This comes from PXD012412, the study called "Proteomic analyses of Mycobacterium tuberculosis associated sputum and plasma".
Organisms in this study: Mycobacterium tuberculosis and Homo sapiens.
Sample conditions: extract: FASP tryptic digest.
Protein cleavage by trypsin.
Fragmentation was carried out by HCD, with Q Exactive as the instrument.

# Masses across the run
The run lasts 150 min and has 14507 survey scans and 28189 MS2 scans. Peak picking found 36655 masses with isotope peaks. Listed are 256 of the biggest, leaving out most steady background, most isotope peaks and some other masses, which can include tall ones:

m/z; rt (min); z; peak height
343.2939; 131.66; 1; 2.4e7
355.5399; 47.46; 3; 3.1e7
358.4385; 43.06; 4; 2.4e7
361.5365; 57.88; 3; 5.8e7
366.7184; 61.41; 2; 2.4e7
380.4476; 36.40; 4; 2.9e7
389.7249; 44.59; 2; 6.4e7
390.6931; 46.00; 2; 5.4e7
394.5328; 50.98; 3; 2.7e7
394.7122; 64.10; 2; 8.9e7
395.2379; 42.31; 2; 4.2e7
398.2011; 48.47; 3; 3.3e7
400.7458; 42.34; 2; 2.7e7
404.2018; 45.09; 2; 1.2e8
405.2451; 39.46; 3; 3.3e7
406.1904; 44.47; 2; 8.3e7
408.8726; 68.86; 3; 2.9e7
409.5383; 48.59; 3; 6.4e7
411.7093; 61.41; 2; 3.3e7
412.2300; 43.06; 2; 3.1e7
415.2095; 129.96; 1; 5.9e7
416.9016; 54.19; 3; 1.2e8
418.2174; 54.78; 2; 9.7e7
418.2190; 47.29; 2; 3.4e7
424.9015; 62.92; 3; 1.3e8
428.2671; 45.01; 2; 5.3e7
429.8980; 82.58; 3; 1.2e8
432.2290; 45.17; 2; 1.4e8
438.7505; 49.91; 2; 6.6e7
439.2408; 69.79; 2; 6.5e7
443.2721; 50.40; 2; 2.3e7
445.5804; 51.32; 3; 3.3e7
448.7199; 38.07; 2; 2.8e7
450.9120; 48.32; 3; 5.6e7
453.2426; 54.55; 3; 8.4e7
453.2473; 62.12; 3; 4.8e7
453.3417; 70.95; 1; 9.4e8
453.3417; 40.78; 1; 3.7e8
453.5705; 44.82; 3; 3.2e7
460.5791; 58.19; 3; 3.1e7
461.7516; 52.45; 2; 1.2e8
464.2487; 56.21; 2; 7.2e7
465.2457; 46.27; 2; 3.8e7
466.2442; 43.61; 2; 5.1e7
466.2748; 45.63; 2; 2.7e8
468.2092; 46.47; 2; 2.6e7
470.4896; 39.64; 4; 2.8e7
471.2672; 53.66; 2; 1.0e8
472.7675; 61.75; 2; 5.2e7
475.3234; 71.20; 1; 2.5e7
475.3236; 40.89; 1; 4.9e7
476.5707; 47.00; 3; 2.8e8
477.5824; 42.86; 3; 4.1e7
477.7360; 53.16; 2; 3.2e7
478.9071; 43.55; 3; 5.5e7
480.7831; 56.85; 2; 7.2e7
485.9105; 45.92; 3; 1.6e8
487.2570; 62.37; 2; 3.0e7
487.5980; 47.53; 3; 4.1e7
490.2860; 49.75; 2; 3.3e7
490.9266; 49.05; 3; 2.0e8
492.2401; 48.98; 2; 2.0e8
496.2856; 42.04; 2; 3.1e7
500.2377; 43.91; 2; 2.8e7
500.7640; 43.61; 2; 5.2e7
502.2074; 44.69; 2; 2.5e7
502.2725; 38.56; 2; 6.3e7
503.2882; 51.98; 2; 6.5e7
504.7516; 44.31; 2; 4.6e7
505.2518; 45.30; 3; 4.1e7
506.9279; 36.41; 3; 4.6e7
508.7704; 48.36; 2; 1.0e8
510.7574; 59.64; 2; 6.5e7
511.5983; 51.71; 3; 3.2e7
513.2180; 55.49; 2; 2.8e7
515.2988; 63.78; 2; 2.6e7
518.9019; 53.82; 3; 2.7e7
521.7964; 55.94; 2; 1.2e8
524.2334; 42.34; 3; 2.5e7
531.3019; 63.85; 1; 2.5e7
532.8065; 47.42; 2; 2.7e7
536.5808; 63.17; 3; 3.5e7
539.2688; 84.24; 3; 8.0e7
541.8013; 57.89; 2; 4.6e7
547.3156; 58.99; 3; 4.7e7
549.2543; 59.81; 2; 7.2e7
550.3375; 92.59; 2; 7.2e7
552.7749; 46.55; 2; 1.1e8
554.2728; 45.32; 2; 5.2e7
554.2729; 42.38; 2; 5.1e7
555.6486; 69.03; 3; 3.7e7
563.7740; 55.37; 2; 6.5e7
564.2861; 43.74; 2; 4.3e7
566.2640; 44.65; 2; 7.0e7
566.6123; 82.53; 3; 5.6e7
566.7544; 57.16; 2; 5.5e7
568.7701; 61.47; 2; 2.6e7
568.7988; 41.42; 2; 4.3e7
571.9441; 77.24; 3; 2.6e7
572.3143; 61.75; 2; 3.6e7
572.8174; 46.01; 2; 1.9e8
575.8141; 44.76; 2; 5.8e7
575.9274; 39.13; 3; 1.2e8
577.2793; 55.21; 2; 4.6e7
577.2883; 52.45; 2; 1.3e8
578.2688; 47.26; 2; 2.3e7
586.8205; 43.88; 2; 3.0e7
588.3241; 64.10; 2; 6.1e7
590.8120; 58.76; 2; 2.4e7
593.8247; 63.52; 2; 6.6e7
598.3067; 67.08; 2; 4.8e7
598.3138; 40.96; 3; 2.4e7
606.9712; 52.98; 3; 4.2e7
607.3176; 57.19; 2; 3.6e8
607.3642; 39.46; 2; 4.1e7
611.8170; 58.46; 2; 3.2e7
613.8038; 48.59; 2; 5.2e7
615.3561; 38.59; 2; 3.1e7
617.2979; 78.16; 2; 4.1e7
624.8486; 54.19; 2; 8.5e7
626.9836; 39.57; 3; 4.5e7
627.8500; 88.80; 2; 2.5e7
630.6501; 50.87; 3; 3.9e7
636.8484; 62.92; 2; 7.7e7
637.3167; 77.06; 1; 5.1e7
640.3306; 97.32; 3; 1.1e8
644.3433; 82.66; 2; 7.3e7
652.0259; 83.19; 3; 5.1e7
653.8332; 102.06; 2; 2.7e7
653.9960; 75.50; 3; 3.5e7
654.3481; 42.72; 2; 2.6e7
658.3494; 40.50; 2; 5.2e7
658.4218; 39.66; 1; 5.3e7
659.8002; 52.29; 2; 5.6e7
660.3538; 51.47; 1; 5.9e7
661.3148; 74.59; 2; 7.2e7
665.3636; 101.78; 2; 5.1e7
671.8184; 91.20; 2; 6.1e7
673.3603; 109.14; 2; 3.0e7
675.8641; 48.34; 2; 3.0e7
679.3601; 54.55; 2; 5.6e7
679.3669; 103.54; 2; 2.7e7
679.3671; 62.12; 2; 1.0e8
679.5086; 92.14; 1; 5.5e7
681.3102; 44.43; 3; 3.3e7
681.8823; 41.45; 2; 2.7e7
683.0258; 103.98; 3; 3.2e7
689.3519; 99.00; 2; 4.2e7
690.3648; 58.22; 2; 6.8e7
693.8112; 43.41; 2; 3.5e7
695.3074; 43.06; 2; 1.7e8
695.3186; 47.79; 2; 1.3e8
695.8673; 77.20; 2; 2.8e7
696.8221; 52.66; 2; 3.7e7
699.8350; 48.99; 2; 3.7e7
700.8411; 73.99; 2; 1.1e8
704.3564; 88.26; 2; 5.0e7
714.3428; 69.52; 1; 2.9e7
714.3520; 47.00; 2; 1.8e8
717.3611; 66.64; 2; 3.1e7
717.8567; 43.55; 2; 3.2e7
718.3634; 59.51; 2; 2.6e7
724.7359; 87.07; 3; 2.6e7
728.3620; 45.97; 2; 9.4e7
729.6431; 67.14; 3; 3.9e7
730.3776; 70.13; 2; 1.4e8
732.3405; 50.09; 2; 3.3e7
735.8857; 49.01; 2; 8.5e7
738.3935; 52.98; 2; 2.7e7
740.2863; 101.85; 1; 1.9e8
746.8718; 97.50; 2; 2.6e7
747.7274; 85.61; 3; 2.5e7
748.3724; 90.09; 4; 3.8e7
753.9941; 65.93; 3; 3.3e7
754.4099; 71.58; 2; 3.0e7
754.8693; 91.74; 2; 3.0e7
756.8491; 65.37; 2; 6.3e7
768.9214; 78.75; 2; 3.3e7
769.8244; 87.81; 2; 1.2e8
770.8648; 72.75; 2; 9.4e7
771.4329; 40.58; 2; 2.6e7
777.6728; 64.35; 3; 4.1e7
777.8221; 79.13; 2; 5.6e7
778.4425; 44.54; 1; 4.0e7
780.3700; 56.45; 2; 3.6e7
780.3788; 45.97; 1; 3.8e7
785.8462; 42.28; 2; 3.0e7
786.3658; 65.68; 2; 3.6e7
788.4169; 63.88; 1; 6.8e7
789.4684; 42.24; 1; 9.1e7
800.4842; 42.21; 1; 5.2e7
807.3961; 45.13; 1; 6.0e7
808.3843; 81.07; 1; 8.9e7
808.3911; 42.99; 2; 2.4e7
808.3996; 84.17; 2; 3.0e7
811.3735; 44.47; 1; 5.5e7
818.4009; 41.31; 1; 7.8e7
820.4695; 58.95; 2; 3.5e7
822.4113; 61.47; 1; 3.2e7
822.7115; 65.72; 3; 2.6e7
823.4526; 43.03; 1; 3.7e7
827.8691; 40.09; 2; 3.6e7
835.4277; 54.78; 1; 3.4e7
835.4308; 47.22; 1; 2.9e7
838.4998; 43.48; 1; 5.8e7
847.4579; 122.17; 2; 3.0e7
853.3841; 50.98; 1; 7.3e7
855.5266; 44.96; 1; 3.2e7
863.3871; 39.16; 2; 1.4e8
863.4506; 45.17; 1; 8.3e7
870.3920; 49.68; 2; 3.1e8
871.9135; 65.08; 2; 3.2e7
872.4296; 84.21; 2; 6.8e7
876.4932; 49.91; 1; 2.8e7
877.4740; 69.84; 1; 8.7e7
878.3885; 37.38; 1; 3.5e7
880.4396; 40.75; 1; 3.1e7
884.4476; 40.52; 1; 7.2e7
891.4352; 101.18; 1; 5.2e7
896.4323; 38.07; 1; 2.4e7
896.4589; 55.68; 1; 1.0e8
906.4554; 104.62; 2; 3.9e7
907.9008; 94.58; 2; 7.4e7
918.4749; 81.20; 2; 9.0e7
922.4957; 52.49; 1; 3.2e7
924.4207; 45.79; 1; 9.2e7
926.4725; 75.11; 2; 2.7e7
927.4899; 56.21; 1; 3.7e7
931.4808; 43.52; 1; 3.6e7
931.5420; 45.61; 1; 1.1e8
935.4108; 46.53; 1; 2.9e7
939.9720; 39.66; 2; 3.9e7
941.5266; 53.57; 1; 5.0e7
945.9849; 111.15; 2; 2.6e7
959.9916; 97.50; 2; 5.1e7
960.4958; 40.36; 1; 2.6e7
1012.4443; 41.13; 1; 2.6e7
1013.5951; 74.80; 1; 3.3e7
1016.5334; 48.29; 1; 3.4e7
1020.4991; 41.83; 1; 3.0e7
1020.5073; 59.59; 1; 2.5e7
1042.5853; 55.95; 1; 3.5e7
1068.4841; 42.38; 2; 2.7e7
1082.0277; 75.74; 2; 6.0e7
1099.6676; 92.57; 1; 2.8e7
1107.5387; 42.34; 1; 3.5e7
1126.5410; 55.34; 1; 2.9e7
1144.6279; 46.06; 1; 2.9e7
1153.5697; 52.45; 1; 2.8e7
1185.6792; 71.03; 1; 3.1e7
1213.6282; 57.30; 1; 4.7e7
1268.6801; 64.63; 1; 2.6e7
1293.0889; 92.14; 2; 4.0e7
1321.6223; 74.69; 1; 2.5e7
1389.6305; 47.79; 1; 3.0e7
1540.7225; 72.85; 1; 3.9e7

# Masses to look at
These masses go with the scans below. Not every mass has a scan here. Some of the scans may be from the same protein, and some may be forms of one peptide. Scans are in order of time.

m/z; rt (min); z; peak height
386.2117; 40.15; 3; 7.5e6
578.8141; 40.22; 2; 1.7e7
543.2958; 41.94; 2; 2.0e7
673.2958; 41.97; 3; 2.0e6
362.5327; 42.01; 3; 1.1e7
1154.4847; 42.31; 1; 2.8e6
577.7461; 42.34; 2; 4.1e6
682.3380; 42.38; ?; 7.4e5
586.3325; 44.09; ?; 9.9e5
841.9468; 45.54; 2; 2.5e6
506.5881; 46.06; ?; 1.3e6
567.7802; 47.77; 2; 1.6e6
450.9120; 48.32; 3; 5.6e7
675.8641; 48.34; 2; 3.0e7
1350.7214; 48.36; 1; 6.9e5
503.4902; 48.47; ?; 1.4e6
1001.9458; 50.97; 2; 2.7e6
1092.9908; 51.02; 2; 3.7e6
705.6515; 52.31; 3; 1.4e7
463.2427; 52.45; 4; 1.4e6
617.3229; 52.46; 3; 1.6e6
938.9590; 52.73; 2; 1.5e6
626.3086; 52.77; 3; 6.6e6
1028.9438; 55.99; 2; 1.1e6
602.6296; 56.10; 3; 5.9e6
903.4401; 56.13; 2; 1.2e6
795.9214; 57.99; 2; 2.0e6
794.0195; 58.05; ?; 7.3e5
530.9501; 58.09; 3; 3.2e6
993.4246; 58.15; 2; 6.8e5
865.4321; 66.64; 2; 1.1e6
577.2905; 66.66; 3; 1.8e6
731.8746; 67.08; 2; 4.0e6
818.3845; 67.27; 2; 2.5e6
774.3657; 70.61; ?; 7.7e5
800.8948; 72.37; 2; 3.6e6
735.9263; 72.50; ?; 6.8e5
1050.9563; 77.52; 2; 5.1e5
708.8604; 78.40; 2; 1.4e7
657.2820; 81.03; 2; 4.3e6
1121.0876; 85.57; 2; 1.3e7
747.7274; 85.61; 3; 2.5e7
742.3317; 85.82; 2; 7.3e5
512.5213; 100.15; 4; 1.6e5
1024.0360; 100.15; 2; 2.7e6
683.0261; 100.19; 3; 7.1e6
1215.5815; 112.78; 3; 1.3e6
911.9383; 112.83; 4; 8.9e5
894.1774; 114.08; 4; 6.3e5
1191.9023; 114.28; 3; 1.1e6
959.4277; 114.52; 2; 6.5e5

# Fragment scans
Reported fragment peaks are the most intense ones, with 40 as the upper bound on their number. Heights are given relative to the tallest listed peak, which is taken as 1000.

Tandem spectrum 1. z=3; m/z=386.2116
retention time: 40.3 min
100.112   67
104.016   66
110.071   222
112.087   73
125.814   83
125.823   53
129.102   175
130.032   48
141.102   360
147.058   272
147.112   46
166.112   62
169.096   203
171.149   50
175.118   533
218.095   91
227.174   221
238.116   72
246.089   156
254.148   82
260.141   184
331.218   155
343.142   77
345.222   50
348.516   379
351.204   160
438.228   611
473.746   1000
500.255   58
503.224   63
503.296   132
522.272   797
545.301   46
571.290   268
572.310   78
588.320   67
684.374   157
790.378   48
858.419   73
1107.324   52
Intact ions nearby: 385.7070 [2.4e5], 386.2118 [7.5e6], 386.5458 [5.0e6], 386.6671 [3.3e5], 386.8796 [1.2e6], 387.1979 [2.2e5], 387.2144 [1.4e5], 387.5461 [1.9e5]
Rank 1: IPAC[Propionamide]IAGERR (high)
Protein: Neutrophil defensin 3 (DEFA3, P59666) (or a close relative)
Fragment annotation: y8(2+) 473.75, y9(2+) 522.27, y7(2+) 438.23, y1 175.12, y9(3+) 348.52, internal-PA-CO 141.10, y5-NH3 571.29, internal-PA 169.10, y6(2+) 351.20, y6-NH3 684.37, internal-AC[Propionamide] 246.09, y2 331.22, internal-AC[Propionamide]-CO 218.10, internal-PAC[Propionamide] 343.14, imm R-NH3 112.09, y7-NH3 858.42, y5 588.32, y2(2+) 166.11, y4-NH3 500.26

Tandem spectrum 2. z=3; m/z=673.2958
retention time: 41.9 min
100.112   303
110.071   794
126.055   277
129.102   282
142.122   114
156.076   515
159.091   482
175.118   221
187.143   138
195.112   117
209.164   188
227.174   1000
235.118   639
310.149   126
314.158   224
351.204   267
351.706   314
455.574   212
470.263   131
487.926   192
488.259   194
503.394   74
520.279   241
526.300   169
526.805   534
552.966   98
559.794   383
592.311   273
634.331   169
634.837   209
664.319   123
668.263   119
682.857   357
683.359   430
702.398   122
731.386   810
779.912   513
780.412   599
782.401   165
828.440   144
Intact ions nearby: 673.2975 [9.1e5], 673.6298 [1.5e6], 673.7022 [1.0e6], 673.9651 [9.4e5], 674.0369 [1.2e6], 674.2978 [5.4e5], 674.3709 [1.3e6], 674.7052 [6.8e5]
Rank 1: LTWASHEKMHEGDEGPGH (very low)
Protein: Protein S100-A9 (S100A9, P06702), if the peptide is right
Fragment annotation: imm H 110.07, y1 156.08, imm W 159.09, a2 187.14, y3 310.15, y7 668.26

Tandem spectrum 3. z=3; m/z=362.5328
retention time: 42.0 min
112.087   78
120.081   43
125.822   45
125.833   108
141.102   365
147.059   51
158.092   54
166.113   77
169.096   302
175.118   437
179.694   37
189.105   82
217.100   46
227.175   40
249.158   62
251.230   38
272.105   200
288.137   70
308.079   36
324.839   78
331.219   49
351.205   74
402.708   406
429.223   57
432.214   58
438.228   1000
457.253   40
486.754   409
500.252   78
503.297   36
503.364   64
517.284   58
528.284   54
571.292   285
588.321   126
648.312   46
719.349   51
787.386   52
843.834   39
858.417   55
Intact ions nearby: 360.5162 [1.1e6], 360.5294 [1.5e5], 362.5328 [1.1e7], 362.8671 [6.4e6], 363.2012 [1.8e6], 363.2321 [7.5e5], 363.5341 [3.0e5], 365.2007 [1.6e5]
Compared with scan 1, the neutral mass is about 71.04 Da lighter. The peaks in common include that scan's y1, y2, y2(2+), y5 and y6(2+). Moved by the same mass, divided by the ion's charge: scan 1's y7(2+) to 402.71, y8(2+) to 438.23, y9(2+) to 486.75, y9(3+) to 324.84.
Rank 1: IPACIAGERR (very high)
Protein: Neutrophil defensin 3 (DEFA3, P59666) (or a close relative)
Fragment annotation: y8(2+) 438.23, y1 175.12, y9(2+) 486.75, y7(2+) 402.71, internal-PA-CO 141.10, internal-PA 169.10, y5-NH3 571.29, internal-PAC 272.11, y5 588.32, internal-CI-CO 189.11, imm R-NH3 112.09, y9(3+) 324.84, y4-NH3 500.25, y2(2+) 166.11, y6(2+) 351.21, internal-ACI 288.14, y4 517.28, y8-H2O(2+) 429.22, y8-NH3 858.42, y1-NH3 158.09, y7-NH3 787.39, y2 331.22, internal-CI 217.10

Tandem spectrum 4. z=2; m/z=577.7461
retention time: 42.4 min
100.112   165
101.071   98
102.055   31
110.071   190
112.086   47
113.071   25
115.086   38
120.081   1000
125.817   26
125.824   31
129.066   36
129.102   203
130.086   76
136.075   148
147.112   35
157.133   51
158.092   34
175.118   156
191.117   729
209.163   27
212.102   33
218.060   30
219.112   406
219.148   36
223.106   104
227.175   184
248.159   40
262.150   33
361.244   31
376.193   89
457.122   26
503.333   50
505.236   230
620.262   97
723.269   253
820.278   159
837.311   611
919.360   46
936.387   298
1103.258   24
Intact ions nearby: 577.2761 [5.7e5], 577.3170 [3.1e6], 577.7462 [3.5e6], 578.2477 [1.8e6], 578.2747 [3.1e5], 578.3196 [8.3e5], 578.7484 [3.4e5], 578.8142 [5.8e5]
Rank 1: AFVNCDENSR (very high)
Protein: Polymeric immunoglobulin receptor (PIGR, P01833)
Fragment annotation: imm F 120.08, a2 191.12, y7 837.31, b2 219.11, y8 936.39, y6 723.27, y4 505.24, y7-NH3 820.28, y1 175.12, y5 620.26, y3 376.19, imm R-NH3 112.09, y8-NH3 919.36, y1-NH3 158.09, y2 262.15, imm E 102.06, internal-NC 218.06

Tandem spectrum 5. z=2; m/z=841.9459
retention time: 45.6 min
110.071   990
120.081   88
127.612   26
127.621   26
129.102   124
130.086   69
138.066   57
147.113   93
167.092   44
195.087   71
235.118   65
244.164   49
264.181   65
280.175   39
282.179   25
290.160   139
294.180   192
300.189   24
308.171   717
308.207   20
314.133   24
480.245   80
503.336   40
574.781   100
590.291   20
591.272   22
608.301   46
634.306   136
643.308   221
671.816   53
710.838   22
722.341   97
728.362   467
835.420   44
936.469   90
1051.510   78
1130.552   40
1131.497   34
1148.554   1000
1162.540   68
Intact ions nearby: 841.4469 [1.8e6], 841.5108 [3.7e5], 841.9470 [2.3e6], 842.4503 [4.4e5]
Rank 1: VKLGHPDTLNQGEFK (very high)
Protein: Protein S100-A9 (S100A9, P06702)
Fragment annotation: y10 1148.55, imm H 110.07, internal-LGH 308.17, y13(2+) 728.36, y11(2+) 643.31, y2 294.18, y11-H2O(2+) 634.31, y1-H2O 129.10, y10(2+) 574.78, y6 722.34, y1 147.11, y8 936.47, imm F 120.08, y4 480.25, y9 1051.51, internal-GH 195.09, y1-NH3 130.09, internal-HP 235.12, y12(2+) 671.82, y5 608.30, internal-GH-CO 167.09, y7 835.42, y10-H2O 1130.55, internal-PDT 314.13, y5-NH3 591.27, y5-H2O 590.29

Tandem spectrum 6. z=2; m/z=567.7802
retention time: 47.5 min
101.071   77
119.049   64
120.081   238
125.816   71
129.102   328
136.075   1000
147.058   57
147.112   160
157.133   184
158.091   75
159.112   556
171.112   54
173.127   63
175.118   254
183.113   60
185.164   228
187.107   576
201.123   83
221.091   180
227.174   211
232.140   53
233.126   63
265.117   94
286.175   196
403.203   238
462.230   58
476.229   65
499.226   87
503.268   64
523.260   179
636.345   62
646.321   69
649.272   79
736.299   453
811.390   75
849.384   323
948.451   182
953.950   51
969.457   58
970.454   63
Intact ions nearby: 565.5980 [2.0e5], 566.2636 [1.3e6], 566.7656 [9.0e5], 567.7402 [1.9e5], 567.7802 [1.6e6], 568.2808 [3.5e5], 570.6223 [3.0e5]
Rank 1: SVVLSMDNNR (very high)
Protein: Keratin, type II cytoskeletal 6A (KRT6A, P02538) (or a close relative), a common contaminant
Fragment annotation: b2 187.11, a2 159.11, y6 736.30, y7 849.38, y1 175.12, y3 403.20, b3 286.18, y8 948.45, internal-LS 201.12, y5 649.27, y1-NH3 158.09, internal-LS-CO 173.13, internal-LS-H2O 183.11

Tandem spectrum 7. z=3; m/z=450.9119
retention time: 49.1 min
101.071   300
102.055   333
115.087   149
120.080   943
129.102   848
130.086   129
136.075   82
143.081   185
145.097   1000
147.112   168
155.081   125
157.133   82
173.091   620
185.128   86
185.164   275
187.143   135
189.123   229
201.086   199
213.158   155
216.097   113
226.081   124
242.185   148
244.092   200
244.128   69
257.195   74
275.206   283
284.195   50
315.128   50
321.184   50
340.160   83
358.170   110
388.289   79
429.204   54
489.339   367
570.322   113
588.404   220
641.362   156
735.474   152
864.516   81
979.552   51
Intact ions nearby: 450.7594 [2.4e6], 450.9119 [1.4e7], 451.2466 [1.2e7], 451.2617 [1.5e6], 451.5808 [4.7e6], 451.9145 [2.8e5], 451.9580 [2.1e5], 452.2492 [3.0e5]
Rank 1: TAAENEFVTLKK (very high)
Protein: Keratin, type II cytoskeletal 6A (KRT6A, P02538) (or a close relative), a common contaminant
Fragment annotation: a2 145.10, imm F 120.08, y1-H2O 129.10, b2 173.09, y4 489.34, imm E 102.06, y2 275.21, y5 588.40, internal-EN 244.09, internal-AE 201.09, internal-AA 143.08, y1 147.11, y6 735.47, internal-AA-CO 115.09, internal-LK 242.19, y1-NH3 130.09, b2-H2O 155.08, internal-EN-H2O 226.08, internal-EN-CO 216.10, y7 864.52, y3 388.29, y2-H2O 257.20, b3 244.13, internal-AEN 315.13

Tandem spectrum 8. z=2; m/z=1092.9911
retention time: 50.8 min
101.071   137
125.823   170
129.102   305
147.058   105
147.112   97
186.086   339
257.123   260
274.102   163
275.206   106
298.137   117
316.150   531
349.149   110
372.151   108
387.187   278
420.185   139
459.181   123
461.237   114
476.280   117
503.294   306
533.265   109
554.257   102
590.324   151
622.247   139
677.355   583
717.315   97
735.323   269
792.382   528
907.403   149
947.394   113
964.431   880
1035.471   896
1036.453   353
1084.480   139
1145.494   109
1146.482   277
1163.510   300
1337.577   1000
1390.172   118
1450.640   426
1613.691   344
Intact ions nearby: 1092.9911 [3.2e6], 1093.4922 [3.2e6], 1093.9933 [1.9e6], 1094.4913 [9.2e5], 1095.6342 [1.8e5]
Rank 1: LSDAGQYLC[Propionamide]QAGDDSNSNKK (high)
Protein: Polymeric immunoglobulin receptor (PIGR, P01833)
Fragment annotation: y12 1337.58, y10 1035.47, y9 964.43, y6 677.36, b3 316.15, y7 792.38, y13 1450.64, y19(2+) 1036.45, y14 1613.69, internal-GQ 186.09, y1-H2O 129.10, y11 1163.51, b4 387.19, y11-NH3 1146.48, b7 735.32, internal-AGQ 257.12, internal-SDA 274.10, y5 590.32, y8 907.40, parent-NH3(2+) 1084.48, internal-AGQY 420.19, imm Q 101.07, b3-H2O 298.14, y4 476.28, y9-NH3 947.39, internal-GQY 349.15, internal-DAGQ 372.15, y2 275.21, b6-H2O 554.26, b7-H2O 717.32, y1 147.11

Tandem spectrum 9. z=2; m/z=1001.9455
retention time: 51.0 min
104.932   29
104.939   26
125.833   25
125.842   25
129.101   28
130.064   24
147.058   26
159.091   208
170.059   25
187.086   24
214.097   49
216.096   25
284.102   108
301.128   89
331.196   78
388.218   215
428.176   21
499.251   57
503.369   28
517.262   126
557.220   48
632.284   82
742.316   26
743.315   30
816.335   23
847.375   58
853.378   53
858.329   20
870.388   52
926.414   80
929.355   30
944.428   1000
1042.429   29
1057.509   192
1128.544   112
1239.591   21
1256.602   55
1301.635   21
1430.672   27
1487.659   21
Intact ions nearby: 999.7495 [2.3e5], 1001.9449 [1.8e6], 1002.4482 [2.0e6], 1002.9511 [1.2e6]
Rank 1: WNNTGCQALPSQDEGPSKA (low)
Protein: Polymeric immunoglobulin receptor (PIGR, P01833), if the peptide is right
Fragment annotation: imm W 159.09, y11 1128.54, b2-NH3 284.10, b2 301.13, y14 1430.67, y15 1487.66, b8-NH3 858.33

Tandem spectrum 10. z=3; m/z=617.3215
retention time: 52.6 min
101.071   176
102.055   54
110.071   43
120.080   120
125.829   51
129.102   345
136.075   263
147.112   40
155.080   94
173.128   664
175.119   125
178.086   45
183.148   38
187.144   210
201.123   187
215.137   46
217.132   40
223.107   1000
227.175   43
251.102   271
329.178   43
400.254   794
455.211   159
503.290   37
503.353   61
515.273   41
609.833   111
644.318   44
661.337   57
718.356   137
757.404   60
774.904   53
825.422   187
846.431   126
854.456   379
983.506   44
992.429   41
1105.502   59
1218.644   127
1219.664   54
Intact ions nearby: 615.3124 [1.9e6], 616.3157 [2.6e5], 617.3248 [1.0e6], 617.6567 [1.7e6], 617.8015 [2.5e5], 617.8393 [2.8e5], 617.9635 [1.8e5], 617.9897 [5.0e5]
Rank 1: TVTINCPFKTENAQKR (high)
Protein: Polymeric immunoglobulin receptor (PIGR, P01833)
Fragment annotation: a2 173.13, b2 201.12, y14(2+) 825.42, imm Q 101.07, y12(2+) 718.36, y10 1218.64, y1 175.12, imm F 120.08, y10(2+) 609.83, y11(2+) 661.34, imm E 102.06, y13(2+) 774.90
Probably mixed in: SYEPLEDPGVK (2+), giving y1 147.11, b2 251.10, y4 400.25, y7 757.40, y8 854.46, y9 983.51

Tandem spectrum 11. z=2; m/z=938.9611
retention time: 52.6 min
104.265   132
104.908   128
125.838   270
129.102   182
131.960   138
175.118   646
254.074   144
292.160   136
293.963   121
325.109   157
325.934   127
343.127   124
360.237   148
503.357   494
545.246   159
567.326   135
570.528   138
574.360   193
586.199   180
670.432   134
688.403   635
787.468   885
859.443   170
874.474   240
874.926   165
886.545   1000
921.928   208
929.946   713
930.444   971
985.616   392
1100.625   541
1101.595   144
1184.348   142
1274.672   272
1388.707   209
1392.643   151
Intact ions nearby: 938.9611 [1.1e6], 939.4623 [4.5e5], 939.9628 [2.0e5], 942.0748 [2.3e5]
Rank 1: QSSGENC[Propionamide]DVVVNTLGKR (high)
Protein: Polymeric immunoglobulin receptor (PIGR, P01833)
Fragment annotation: y8 886.55, parent-NH3(2+) 930.44, y7 787.47, parent-H2O(2+) 929.95, y1 175.12, y6 688.40, y10 1100.63, y9 985.62, y11 1274.67, y12 1388.71, y5 574.36, b6-NH3 586.20, y16(2+) 874.93, y3 360.24, b4-NH3 343.13

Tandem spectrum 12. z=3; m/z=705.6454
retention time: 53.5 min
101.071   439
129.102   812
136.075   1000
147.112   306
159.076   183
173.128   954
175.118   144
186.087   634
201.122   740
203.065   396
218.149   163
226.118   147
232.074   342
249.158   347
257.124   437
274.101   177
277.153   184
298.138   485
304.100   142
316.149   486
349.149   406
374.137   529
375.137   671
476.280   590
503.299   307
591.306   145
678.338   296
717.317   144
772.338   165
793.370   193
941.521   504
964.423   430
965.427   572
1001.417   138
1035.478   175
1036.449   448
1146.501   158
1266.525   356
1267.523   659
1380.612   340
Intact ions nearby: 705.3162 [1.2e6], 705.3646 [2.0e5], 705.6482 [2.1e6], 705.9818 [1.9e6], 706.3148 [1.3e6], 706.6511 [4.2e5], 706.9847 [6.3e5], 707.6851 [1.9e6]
Relative to scan 8, this peptide measures about 70.05 Da lighter. The peaks in common include scan 8's b3, y1 and y4. Moved by the same mass, divided by the ion's charge: scan 8's y12 to 1267.52, y13 to 1380.61, y19(2+) to 1001.42.
Rank 1: LSDAGQYLCQAGDDSN[Deamidated]SNKK (high)
Protein: Polymeric immunoglobulin receptor (PIGR, P01833)
Fragment annotation: imm Y 136.08, a2 173.13, y1-H2O 129.10, b2 201.12, y12 1267.52, internal-GQ 186.09, y4 476.28, b3 316.15, b3-H2O 298.14, y10 1036.45, imm Q 101.07, internal-AGQ 257.12, internal-GQY 349.15, internal-SD 203.07, internal-YL-CO 249.16, internal-CQ 232.07, y13 1380.61, y1 147.11, y6 678.34, y7 793.37, internal-YL 277.15, internal-SDA 274.10, y14(2+) 772.34, y11-H2O 1146.50, y5 591.31, b7-H2O 717.32, y19(2+) 1001.42

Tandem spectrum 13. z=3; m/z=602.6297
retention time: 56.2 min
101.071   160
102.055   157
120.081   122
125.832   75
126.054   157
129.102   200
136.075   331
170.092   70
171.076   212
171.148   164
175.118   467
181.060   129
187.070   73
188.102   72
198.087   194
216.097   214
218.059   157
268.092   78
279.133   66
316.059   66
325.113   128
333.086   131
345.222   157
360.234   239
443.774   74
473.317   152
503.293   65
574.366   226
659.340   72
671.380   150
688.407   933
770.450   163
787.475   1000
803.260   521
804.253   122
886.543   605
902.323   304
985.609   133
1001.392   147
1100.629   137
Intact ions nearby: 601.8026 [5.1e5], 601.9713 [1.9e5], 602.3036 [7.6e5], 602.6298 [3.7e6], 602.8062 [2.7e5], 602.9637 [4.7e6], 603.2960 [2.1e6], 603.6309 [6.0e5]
Relative to scan 11, this peptide measures about 71.04 Da lighter. The peaks in common include that scan's y1, y3, y5, y6, y7, y8, y9 and y10.
Rank 1: QSSGENCDVVVNTLGKR (very high)
Protein: Polymeric immunoglobulin receptor (PIGR, P01833)
Fragment annotation: y7 787.48, y6 688.41, y8 886.54, b8-H2O 803.26, y1 175.12, b9-H2O 902.32, y3 360.23, y5 574.37, b2 216.10, b2-H2O 198.09, y7-NH3 770.45, a1 101.07, internal-NC 218.06, imm E 102.06, y4 473.32, y6-NH3 671.38, b10-H2O 1001.39, y10 1100.63, y9 985.61, internal-NCD 333.09, y8(2+) 443.77, internal-GE 187.07, a2 188.10

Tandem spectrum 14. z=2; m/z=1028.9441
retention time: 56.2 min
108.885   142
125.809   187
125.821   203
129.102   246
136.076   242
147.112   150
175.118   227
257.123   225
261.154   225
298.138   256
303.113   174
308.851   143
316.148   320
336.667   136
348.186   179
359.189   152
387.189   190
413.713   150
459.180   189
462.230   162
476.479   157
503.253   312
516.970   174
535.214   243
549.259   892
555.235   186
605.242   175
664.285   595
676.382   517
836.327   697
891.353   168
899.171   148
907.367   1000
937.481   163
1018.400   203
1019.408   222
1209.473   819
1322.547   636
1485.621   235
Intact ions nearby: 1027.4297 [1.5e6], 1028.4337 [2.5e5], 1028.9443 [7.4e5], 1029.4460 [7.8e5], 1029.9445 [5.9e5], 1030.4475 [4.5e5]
Against scan 8, this peptide measures about 128.09 Da lighter. Recurring here: scan 8's b3, b4 and y1. Moved by the same mass: that scan's y4 to 348.19 (y3 here), y5 to 462.23 (y4 here), y6 to 549.26 (y5 here), y7 to 664.29 (y6 here), y9 to 836.33 (y8 here).
Rank 1: LSDAGQYLC[Propionamide]QAGDDSNSNK (moderate)
Protein: Polymeric immunoglobulin receptor (PIGR, P01833), if the peptide is right
Fragment annotation: y9 907.37, y5 549.26, y11 1209.47, y8 836.33, y12 1322.55, y6 664.29, b3 316.15, b3-H2O 298.14, y1-H2O 129.10, imm Y 136.08, y13 1485.62, internal-AGQ 257.12, y2 261.15, y10-NH3 isotope 1019.41, y10-NH3 1018.40, b4 387.19, b6-NH3 555.24, y3 348.19, y11(2+) 605.24, internal-C[Propionamide]Q 303.11, y4 462.23, a4 359.19, y1 147.11

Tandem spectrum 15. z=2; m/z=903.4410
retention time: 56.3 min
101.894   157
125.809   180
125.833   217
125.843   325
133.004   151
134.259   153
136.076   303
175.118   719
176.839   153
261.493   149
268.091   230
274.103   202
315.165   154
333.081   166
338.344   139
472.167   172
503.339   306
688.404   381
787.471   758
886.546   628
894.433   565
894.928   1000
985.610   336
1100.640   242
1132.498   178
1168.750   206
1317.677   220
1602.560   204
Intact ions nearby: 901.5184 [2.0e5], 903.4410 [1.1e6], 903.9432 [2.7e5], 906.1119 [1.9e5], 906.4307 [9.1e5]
The same neutral mass as scan 13, at another charge and at about the same time. The peaks in common include that scan's y1, y6, y7, y8, y9 and y10.
Rank 1: QSSGENCDVVVNTLGKR (high)
Protein: Polymeric immunoglobulin receptor (PIGR, P01833)
Fragment annotation: parent-NH3(2+) 894.93, y7 787.47, y1 175.12, y8 886.55, parent-H2O(2+) 894.43, y6 688.40, y9 985.61, y10 1100.64, y12 1317.68, internal-SGE 274.10, b5-NH3 472.17, internal-VNT 315.17

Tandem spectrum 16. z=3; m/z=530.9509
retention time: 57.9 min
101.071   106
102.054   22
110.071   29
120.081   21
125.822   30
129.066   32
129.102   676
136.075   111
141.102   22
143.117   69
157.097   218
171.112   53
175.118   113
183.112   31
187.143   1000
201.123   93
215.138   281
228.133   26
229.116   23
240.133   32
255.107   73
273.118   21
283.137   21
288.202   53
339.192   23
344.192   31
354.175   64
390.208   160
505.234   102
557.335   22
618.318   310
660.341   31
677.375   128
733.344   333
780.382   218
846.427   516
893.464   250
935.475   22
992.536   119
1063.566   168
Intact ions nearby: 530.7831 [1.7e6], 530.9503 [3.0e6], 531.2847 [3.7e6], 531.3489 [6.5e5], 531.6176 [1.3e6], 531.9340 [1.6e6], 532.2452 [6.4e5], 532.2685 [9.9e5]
Rank 1: GVAGGSVAVLCPYNRK (high)
Protein: Polymeric immunoglobulin receptor (PIGR, P01833)
Fragment annotation: a2 129.10, y7 893.46, b2 157.10, y6 780.38, y9 1063.57, y5 677.38, y8 992.54, imm Y 136.08, y5-NH3 660.34, b3 228.13, y5(2+) 339.19, internal-AGGS 273.12

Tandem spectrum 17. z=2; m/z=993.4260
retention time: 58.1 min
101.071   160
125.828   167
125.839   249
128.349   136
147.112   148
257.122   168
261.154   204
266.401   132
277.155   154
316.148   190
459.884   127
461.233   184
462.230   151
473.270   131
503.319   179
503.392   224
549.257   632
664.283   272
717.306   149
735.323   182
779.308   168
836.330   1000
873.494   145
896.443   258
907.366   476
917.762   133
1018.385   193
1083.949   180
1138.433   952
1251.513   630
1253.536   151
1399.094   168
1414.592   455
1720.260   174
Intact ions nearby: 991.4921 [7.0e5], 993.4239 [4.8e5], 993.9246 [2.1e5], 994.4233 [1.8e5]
Compared with scan 12, this peptide measures about 129.08 Da lighter. The peaks in common include that scan's b3 and y1. Shifted by that mass: scan 12's y5 to 462.23 (y4 here), y6 to 549.26 (y5 here), y7 to 664.28 (y6 here), y10 to 907.37 (y9 here), y12 to 1138.43 (y11 here).
Rank 1: LSDAGQYLCQAGDDSNSNK (very high)
Protein: Polymeric immunoglobulin receptor (PIGR, P01833)
Fragment annotation: y8 836.33, y11 1138.43, y5 549.26, y12 1251.51, y9 907.37, y6 664.28, y2 261.15, b3 316.15, b7 735.32, y7 779.31, internal-AGQ 257.12, imm Q 101.07, internal-YL 277.16, y4 462.23, b7-H2O 717.31, y1 147.11

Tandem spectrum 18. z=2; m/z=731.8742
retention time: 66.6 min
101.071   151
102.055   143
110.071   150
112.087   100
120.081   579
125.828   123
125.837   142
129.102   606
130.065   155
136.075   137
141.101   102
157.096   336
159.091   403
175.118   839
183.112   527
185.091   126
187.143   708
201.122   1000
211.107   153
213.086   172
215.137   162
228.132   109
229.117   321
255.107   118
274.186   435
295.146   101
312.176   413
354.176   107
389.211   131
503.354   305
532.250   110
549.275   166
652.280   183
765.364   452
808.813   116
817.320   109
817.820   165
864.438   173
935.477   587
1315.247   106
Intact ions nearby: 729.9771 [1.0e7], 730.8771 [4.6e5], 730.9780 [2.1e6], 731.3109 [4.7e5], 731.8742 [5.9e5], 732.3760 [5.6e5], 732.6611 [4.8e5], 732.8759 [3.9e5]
Relative to scan 16, this peptide measures about 128.10 Da lighter. Shared peaks include that scan's b2 and b3. Moved by the same mass: that scan's y5 to 549.28 (y4 here), y6 to 652.28 (y5 here), y7 to 765.36 (y6 here), y8 to 864.44 (y7 here), y9 to 935.48 (y8 here).
Rank 1: GVAGGSVAVLCPYNR (very high)
Protein: Polymeric immunoglobulin receptor (PIGR, P01833)
Fragment annotation: y1 175.12, a2 129.10, y8 935.48, y6 765.36, b2 157.10, y5 652.28, y7 864.44, y4 549.28, imm Y 136.08, y4-NH3 532.25, b3 228.13, imm R-NH3 112.09

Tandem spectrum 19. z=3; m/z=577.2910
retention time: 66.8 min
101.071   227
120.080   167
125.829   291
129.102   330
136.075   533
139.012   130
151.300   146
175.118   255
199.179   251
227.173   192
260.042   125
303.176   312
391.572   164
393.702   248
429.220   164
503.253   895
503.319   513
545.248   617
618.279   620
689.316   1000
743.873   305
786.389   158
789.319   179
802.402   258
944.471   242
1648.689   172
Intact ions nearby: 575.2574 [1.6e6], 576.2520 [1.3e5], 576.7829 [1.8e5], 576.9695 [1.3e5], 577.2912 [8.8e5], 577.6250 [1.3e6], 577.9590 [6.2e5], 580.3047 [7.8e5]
Rank 1: KQCANLQAAIADAEQR (very high)
Protein: Keratin, type II cytoskeletal 6A (KRT6A, P02538) (or a close relative), a common contaminant
Fragment annotation: y6 689.32, y4 503.25, y5 618.28, b5 545.25, y2 303.18, y7 802.40, y1 175.12, b7(2+) 393.70, y9 944.47, imm Q 101.07, b2-H2O(2+) 120.08, b8(2+) 429.22, b7 786.39

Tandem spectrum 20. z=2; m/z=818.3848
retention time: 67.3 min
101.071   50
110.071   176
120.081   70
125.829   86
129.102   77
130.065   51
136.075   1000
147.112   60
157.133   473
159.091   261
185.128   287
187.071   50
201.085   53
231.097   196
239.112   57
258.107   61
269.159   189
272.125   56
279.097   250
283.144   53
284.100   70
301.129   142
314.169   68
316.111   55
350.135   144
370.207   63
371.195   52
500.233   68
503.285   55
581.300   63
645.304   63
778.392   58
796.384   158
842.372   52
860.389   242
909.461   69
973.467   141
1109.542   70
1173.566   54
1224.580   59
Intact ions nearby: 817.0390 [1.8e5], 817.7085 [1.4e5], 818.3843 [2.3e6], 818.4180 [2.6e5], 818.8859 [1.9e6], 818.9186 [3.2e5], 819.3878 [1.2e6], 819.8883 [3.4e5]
Rank 1: ALYDAELSQM[Oxidation]QTHI (very high)
Protein: Keratin, type II cytoskeletal 6A (KRT6A, P02538) (or a close relative), a common contaminant
Fragment annotation: imm Y 136.08, a2 157.13, b2 185.13, internal-YD 279.10, y7 860.39, y2 269.16, imm H 110.07, internal-YDA 350.14, y8 973.47, internal-AEL 314.17, y3 370.21, y5-CH4SO 581.30, y5 645.30, y11-CH4SO 1224.58, internal-TH 239.11, internal-DAE 316.11, y10 1173.57, internal-AE 201.09, y7-H2O 842.37, imm Q 101.07, internal-DA 187.07

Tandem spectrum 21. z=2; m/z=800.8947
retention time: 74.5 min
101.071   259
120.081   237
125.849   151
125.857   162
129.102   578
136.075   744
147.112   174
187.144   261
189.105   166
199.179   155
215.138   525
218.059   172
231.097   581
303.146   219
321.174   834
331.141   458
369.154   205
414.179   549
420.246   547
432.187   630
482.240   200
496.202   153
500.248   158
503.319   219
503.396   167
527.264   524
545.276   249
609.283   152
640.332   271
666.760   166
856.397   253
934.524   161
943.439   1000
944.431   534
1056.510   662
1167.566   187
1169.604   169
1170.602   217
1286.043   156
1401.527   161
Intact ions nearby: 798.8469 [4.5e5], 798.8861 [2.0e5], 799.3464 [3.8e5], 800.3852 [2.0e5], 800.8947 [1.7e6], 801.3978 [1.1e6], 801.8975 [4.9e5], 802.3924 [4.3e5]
Rank 1: GGCITLISSEGYVSSK (very high)
Protein: Polymeric immunoglobulin receptor (PIGR, P01833)
Fragment annotation: y9 943.44, y3 321.17, imm Y 136.08, y10 1056.51, b5 432.19, y1-H2O 129.10, b5-H2O 414.18, y4 420.25, internal-IT 215.14, b6-H2O 527.26, b4 331.14, y6 640.33, internal-IT-CO 187.14, y8 856.40, b6 545.28, a4 303.15, y11 isotope 1170.60, y1 147.11, b3 218.06, y11 1169.60

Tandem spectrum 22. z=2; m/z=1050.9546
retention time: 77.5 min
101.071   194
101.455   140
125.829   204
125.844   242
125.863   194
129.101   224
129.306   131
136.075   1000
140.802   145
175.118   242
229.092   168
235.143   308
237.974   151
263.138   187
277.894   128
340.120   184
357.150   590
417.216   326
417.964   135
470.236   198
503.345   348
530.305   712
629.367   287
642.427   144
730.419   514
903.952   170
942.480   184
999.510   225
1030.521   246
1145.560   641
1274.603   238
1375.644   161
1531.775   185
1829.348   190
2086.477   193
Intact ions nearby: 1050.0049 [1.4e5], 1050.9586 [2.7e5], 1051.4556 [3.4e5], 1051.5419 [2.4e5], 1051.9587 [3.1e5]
Rank 1: VYCDMNTEN[Deamidated]GGWTVIQNR (very high)
Protein: Fibrinogen beta chain (FGB, P02675)
Fragment annotation: imm Y 136.08, y4 530.31, y10 1145.56, y6 730.42, y3 417.22, a2 235.14, y5 629.37, y9 1030.52, y1 175.12, y11 1274.60, imm Q 101.07, b2 263.14, y12 1375.64

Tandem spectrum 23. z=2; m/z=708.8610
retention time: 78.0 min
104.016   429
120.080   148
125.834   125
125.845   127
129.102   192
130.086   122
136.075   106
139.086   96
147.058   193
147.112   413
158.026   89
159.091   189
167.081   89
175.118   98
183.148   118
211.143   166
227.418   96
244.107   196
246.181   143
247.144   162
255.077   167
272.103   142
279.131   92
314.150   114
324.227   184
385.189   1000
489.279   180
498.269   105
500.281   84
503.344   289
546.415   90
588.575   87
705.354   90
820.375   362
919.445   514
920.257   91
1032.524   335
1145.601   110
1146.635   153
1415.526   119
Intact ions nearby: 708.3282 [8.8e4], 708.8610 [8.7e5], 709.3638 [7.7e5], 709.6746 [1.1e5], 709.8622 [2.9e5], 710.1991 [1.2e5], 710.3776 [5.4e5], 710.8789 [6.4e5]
Rank 1: C[Propionamide]PLLVDSEGWVK (moderate)
Protein: Polymeric immunoglobulin receptor (PIGR, P01833), if the peptide is right
Fragment annotation: b3 385.19, y8 919.45, y1 147.11, y7 820.38, y9 1032.52, a2 244.11, a1 147.06, y1-H2O 129.10, imm W 159.09, internal-PLL 324.23, y4 489.28, internal-PL 211.14, y2 246.18, b2 272.10, y1-NH3 130.09, internal-PL-CO 183.15, y10 1145.60, b4 498.27, y6 705.35

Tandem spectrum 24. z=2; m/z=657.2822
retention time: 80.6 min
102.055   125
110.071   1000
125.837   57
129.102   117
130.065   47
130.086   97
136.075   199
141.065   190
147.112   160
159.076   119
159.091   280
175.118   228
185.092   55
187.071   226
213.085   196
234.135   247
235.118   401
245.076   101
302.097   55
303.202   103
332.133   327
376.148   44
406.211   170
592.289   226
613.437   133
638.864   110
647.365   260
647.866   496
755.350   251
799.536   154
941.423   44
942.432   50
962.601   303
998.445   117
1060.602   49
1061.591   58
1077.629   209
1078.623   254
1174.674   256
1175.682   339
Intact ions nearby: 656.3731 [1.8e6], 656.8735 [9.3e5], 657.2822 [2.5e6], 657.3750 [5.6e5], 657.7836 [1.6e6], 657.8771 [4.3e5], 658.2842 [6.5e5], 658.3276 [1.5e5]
Rank 1: ADEGWYWCGVK (very high)
Protein: Polymeric immunoglobulin receptor (PIGR, P01833)
Fragment annotation: imm W 159.09, y6 755.35, b2 187.07, y5 592.29, imm Y 136.08, y4 406.21, y1 147.11, imm E 102.06, a2 159.08, y8 998.45, y1-H2O 129.10, y3 303.20, y1-NH3 130.09, internal-DEG 302.10, y7 isotope 942.43, y7 941.42

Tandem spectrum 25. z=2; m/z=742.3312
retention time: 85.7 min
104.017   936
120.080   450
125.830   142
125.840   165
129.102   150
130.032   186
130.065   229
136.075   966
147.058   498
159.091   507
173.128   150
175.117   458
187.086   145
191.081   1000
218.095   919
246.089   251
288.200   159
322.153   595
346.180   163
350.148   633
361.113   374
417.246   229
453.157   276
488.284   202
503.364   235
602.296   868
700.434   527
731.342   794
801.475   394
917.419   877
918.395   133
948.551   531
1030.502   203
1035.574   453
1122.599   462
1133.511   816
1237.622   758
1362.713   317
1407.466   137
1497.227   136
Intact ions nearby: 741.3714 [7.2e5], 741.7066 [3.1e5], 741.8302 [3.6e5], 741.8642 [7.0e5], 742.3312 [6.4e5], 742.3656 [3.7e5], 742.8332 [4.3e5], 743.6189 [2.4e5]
Rank 1: YWCLWEGAQNGR selected as M+1 (very high)
Protein: Polymeric immunoglobulin receptor (PIGR, P01833)
Fragment annotation: imm Y 136.08, y8 917.42, y6 602.30, y10 1133.51, y7 731.34, b2 350.15, a2 322.15, imm W 159.09, y1 175.12, b3 453.16, y9 1030.50, y3 346.18

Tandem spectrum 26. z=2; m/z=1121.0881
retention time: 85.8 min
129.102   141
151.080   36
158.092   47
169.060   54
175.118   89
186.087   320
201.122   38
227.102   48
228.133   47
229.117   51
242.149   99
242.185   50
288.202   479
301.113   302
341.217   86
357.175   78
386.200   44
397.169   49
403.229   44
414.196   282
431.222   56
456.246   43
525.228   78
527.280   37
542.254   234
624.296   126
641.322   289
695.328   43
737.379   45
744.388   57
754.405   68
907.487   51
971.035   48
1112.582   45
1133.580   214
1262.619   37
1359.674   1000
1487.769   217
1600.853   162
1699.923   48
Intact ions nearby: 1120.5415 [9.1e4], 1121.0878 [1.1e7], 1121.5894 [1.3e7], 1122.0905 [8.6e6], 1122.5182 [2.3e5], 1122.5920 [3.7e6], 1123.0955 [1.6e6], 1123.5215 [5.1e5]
Rank 1: NADLQVLKPEPELVYEDLR (very high)
Protein: Polymeric immunoglobulin receptor (PIGR, P01833)
Fragment annotation: y11 1359.67, y2 288.20, b2 186.09, b3 301.11, b6 641.32, b4 414.20, b5 542.25, y12 1487.77, y9 1133.58, y13 1600.85, b6-NH3 624.30, internal-LQ 242.15, y1 175.12, internal-LQV 341.22, internal-DLQ 357.18, b5-NH3 525.23, b7 754.41, y12(2+) 744.39, b2-NH3 169.06, y7 907.49, internal-DL 229.12, internal-LK 242.19, b4-NH3 397.17, y16(2+) 971.04, y14 1699.92, internal-PE 227.10, a2 158.09, internal-QV 228.13, b7-NH3 737.38, parent-NH3(2+) 1112.58, y3-NH3 386.20, y3 403.23, internal-DLQV 456.25, y5 695.33, internal-DL-CO 201.12, y10 1262.62

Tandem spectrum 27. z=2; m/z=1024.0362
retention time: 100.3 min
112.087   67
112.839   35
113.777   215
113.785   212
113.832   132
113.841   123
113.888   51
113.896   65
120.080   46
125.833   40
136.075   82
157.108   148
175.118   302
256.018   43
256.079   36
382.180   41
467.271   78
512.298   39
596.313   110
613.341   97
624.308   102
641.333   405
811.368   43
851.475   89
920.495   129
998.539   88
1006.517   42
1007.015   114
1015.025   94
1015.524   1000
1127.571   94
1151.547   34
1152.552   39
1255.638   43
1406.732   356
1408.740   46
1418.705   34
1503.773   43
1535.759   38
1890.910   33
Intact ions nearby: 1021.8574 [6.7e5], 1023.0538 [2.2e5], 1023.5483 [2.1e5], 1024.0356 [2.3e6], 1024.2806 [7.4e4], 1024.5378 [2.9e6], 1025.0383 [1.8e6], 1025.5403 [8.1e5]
Rank 1: RQNLEPLFEQYINNLR (very high)
Protein: Keratin, type II cytoskeletal 6A (KRT6A, P02538) (or a close relative), a common contaminant
Fragment annotation: parent-NH3(2+) 1015.52, b5 641.33, y11 1406.73, y1 175.12, y1-H2O 157.11, y7 920.50, b5-NH3 624.31, a5 613.34, parent-H2O(2+) 1015.03, b9 1127.57, b7 851.48, b8 998.54, imm Y 136.08, imm R-NH3 112.09, imm F 120.08, b10 1255.64, b3-NH3 382.18, b4 512.30, y12 1535.76, b11 1418.71

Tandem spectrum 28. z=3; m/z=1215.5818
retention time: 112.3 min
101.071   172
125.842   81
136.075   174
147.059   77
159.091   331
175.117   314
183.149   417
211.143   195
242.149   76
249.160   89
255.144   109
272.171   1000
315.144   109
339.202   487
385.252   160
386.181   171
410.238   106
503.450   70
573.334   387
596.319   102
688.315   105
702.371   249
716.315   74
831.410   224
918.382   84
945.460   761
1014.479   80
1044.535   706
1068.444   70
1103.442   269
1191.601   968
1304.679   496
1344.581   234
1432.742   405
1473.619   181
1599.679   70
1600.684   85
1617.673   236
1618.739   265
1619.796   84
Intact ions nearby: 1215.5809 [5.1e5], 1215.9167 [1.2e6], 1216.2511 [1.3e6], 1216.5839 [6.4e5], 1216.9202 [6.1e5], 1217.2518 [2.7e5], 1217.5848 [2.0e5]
Rank 1: YLC[Propionamide]GAHSDGQLQEGSPIQAWQLFVNEESTIPR (moderate)
Protein: Polymeric immunoglobulin receptor (PIGR, P01833), if the peptide is right
Fragment annotation: y2 272.17, y10 1191.60, y8 945.46, y9 1044.54, y11 1304.68, internal-PIQ 339.20, internal-PI-CO 183.15, y12 1432.74, y5 573.33, imm W 159.09, y1 175.12, b10 1103.44, y6 702.37, b15 1617.67, b12 1344.58, y7 831.41, internal-PI 211.14, b13 1473.62, imm Y 136.08, imm Q 101.07, internal-QAW 386.18, y3 385.25, internal-WQ 315.14, y2-NH3 255.14, internal-PIQA 410.24, a6 688.32, internal-PIQAW 596.32, a2 249.16, b15-NH3 1600.68, b8 918.38, internal-QL 242.15, b6 716.32, b15-H2O 1599.68

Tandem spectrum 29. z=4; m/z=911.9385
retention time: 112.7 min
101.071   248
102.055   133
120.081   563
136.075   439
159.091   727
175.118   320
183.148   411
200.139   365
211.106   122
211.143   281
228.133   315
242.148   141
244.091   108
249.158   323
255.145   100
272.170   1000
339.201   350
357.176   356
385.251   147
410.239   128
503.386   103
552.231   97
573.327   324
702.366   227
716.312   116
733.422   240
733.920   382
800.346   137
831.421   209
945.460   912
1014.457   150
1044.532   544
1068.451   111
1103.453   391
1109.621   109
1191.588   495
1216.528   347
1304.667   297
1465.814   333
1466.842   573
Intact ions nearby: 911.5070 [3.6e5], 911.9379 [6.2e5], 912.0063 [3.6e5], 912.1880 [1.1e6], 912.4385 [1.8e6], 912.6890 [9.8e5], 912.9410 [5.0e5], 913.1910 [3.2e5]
Rank 1: YLC[Propionamide]GAHSDGQLQEGSPIQAWQLFVNEESTIPR (very low)
Protein: Polymeric immunoglobulin receptor (PIGR, P01833), if the peptide is right
Fragment annotation: y2 272.17, y8 945.46, imm W 159.09, imm F 120.08, y9 1044.53, y10 1191.59, imm Y 136.08, internal-PI-CO 183.15, b10 1103.45, internal-PIQ 339.20, b11 1216.53, y5 573.33, a2 249.16, y1 175.12, y11 1304.67, internal-PI 211.14, imm Q 101.07, y6 702.37, y7 831.42, y3 385.25, internal-QL 242.15, b15-H2O(2+) 800.35, imm E 102.06, internal-PIQA 410.24, b6 716.31, internal-NE 244.09, y2-NH3 255.15, b10(2+) 552.23

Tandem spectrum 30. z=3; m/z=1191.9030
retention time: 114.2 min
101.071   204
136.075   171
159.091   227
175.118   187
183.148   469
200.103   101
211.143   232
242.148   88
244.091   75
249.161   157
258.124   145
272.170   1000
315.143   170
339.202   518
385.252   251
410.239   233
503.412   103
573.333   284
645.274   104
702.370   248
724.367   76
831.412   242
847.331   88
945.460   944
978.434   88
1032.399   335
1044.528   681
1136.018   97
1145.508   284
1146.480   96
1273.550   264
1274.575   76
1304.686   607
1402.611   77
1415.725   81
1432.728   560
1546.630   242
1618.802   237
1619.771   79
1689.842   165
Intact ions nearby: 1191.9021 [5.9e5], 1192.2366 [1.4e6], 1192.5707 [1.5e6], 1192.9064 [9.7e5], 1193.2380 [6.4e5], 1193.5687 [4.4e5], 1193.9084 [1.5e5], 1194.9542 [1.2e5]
Rank 1: YLCGAHSDGQLQEGSPIQAWQLFVNEESTIPR (very high)
Protein: Polymeric immunoglobulin receptor (PIGR, P01833)
Fragment annotation: y2 272.17, y8 945.46, y9 1044.53, y11 1304.69, y12 1432.73, internal-PIQ 339.20, internal-PI-CO 183.15, b10 1032.40, b11 1145.51, y5 573.33, b12 1273.55, y3 385.25, y6 702.37, y7 831.41, b15 1546.63, y13 1618.80, internal-PIQA 410.24, internal-PI 211.14, imm W 159.09, imm Q 101.07, y1 175.12, imm Y 136.08, internal-WQ 315.14, y14 1689.84, a2 249.16, b6 645.27, internal-QA 200.10, internal-QL 242.15, b8 847.33, b19(2+) 978.43, y12-NH3 1415.73, b13 1402.61, internal-PIQAWQ 724.37, internal-NE 244.09

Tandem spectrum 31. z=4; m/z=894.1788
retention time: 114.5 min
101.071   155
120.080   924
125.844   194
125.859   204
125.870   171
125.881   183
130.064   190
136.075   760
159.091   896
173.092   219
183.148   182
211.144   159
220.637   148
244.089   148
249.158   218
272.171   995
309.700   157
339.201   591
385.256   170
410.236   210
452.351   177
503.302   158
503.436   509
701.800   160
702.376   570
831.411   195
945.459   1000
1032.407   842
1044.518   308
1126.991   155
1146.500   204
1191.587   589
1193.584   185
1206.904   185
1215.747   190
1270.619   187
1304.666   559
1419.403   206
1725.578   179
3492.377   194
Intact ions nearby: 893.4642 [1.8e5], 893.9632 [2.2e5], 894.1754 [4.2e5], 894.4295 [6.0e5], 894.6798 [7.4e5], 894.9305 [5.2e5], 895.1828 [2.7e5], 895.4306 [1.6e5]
Same neutral mass as scan 30, in a different charge state and at about the same time. Recurring here: that scan's b10, y2, y3, y6, y7, y8, y9 and y11.
Rank 1: YLCGAHSDGQLQEGSPIQAWQLFVNEESTIPR (high)
Protein: Polymeric immunoglobulin receptor (PIGR, P01833)
Fragment annotation: y8 945.46, y2 272.17, imm F 120.08, imm W 159.09, b10 1032.41, imm Y 136.08, internal-PIQ 339.20, y10 1191.59, y6 702.38, y11 1304.67, y9 1044.52, a2 249.16, internal-PIQA 410.24, y7 831.41, internal-PI-CO 183.15, y3 385.26, b13(2+) 701.80, internal-PI 211.14, b21-NH3(2+) 1126.99, imm Q 101.07, internal-NE 244.09

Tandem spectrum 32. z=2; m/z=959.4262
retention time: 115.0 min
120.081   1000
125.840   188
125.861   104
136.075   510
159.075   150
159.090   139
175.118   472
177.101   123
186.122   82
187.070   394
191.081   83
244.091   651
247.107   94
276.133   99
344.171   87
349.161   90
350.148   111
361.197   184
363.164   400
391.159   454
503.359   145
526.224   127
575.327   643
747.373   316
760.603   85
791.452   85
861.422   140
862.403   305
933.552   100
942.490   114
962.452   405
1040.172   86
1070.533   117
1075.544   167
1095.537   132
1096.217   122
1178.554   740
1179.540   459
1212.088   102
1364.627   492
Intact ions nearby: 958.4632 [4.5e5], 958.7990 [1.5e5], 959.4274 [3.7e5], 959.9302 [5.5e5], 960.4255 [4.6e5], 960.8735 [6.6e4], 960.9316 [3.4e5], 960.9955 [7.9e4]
Rank 1: DAGFYWCLTNGDTLWR (very high)
Protein: Polymeric immunoglobulin receptor (PIGR, P01833)
Fragment annotation: imm F 120.08, y10 1178.55, b3 244.09, y4 575.33, imm Y 136.08, y11 1364.63, y1 175.12, b4 391.16, a4 363.16, b2 187.07, y6 747.37, y2 361.20, y9 1075.54, a2 159.08, y7 861.42, imm W 159.09, internal-YW 350.15, internal-AGF 276.13, y2-NH3 344.17

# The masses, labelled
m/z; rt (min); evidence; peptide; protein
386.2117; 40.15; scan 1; IPAC[Propionamide]IAGERR; DEFA3 (or a close relative)
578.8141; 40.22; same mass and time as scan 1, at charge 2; IPAC[Propionamide]IAGERR; DEFA3 (or a close relative)
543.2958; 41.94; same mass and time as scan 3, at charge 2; IPACIAGERR; DEFA3 (or a close relative)
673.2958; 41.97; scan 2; LTWASHEKMHEGDEGPGH (only a guess); S100A9, if the peptide is right
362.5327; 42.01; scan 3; IPACIAGERR; DEFA3 (or a close relative)
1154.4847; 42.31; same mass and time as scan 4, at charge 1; AFVNCDENSR; PIGR
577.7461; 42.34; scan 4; AFVNCDENSR; PIGR
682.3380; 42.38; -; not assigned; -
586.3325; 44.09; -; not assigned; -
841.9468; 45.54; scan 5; VKLGHPDTLNQGEFK; S100A9
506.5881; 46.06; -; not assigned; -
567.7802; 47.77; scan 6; SVVLSMDNNR; KRT6A (or a close relative), a contaminant
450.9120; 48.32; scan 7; TAAENEFVTLKK; KRT6A (or a close relative), a contaminant
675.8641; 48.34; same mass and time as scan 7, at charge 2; TAAENEFVTLKK; KRT6A (or a close relative), a contaminant
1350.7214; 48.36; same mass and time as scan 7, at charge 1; TAAENEFVTLKK; KRT6A (or a close relative), a contaminant
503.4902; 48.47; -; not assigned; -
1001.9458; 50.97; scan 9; WNNTGCQALPSQDEGPSKA (uncertain); PIGR, if the peptide is right
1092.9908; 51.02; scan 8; LSDAGQYLC[Propionamide]QAGDDSNSNKK; PIGR
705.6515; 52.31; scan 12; LSDAGQYLCQAGDDSN[Deamidated]SNKK; PIGR
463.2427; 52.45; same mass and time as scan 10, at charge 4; TVTINCPFKTENAQKR; PIGR
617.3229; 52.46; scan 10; TVTINCPFKTENAQKR; PIGR
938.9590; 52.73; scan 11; QSSGENC[Propionamide]DVVVNTLGKR; PIGR
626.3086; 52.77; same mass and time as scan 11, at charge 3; QSSGENC[Propionamide]DVVVNTLGKR; PIGR
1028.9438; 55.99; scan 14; LSDAGQYLC[Propionamide]QAGDDSNSNK (uncertain); PIGR, if the peptide is right
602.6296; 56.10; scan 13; QSSGENCDVVVNTLGKR; PIGR
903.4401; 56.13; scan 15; QSSGENCDVVVNTLGKR; PIGR
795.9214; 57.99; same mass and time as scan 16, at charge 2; GVAGGSVAVLCPYNRK; PIGR
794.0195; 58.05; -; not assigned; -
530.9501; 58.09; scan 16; GVAGGSVAVLCPYNRK; PIGR
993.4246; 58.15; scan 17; LSDAGQYLCQAGDDSNSNK; PIGR
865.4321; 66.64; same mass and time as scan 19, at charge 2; KQCANLQAAIADAEQR; KRT6A (or a close relative), a contaminant
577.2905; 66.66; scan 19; KQCANLQAAIADAEQR; KRT6A (or a close relative), a contaminant
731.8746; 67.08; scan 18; GVAGGSVAVLCPYNR; PIGR
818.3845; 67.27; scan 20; ALYDAELSQM[Oxidation]QTHI; KRT6A (or a close relative), a contaminant
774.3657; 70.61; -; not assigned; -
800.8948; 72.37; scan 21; GGCITLISSEGYVSSK; PIGR
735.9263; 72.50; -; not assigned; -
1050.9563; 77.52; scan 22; VYCDMNTEN[Deamidated]GGWTVIQNR; FGB
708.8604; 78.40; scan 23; C[Propionamide]PLLVDSEGWVK (uncertain); PIGR, if the peptide is right
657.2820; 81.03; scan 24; ADEGWYWCGVK; PIGR
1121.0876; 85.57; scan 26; NADLQVLKPEPELVYEDLR; PIGR
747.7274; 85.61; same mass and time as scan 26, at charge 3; NADLQVLKPEPELVYEDLR; PIGR
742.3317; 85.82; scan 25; YWCLWEGAQNGR selected as M+1; PIGR
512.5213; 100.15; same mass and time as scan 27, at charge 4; RQNLEPLFEQYINNLR; KRT6A (or a close relative), a contaminant
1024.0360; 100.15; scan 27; RQNLEPLFEQYINNLR; KRT6A (or a close relative), a contaminant
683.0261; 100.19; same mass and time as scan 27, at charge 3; RQNLEPLFEQYINNLR; KRT6A (or a close relative), a contaminant
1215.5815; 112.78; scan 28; YLC[Propionamide]GAHSDGQLQEGSPIQAWQLFVNEESTIPR (uncertain); PIGR, if the peptide is right
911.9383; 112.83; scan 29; YLC[Propionamide]GAHSDGQLQEGSPIQAWQLFVNEESTIPR (only a guess); PIGR, if the peptide is right
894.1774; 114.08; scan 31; YLCGAHSDGQLQEGSPIQAWQLFVNEESTIPR; PIGR
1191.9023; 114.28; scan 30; YLCGAHSDGQLQEGSPIQAWQLFVNEESTIPR; PIGR
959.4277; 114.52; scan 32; DAGFYWCLTNGDTLWR; PIGR

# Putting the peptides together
- Scans 4, 8, 10, 11, 12, 13, 15, 16, 17, 18, 21, 24, 25, 26, 30, 31 and 32: 13 peptides of Polymeric immunoglobulin receptor (PIGR, P01833). These scans cover residues 62-77, 147-162, 212-250, 273-289, 323-354, 361-376, 383-394, 435-450, 516-525 and 537-547 of its 764 residues. Scans 9, 14, 23, 28 and 29 may belong here too.
- Scans 6, 7, 19, 20 and 27: 5 peptides of Keratin, type II cytoskeletal 6A (KRT6A, P02538), a common contaminant. These scans cover residues 207-222, 261-272, 300-313, 317-326 and 400-415 of its 564 residues. Each could also come from a close relative.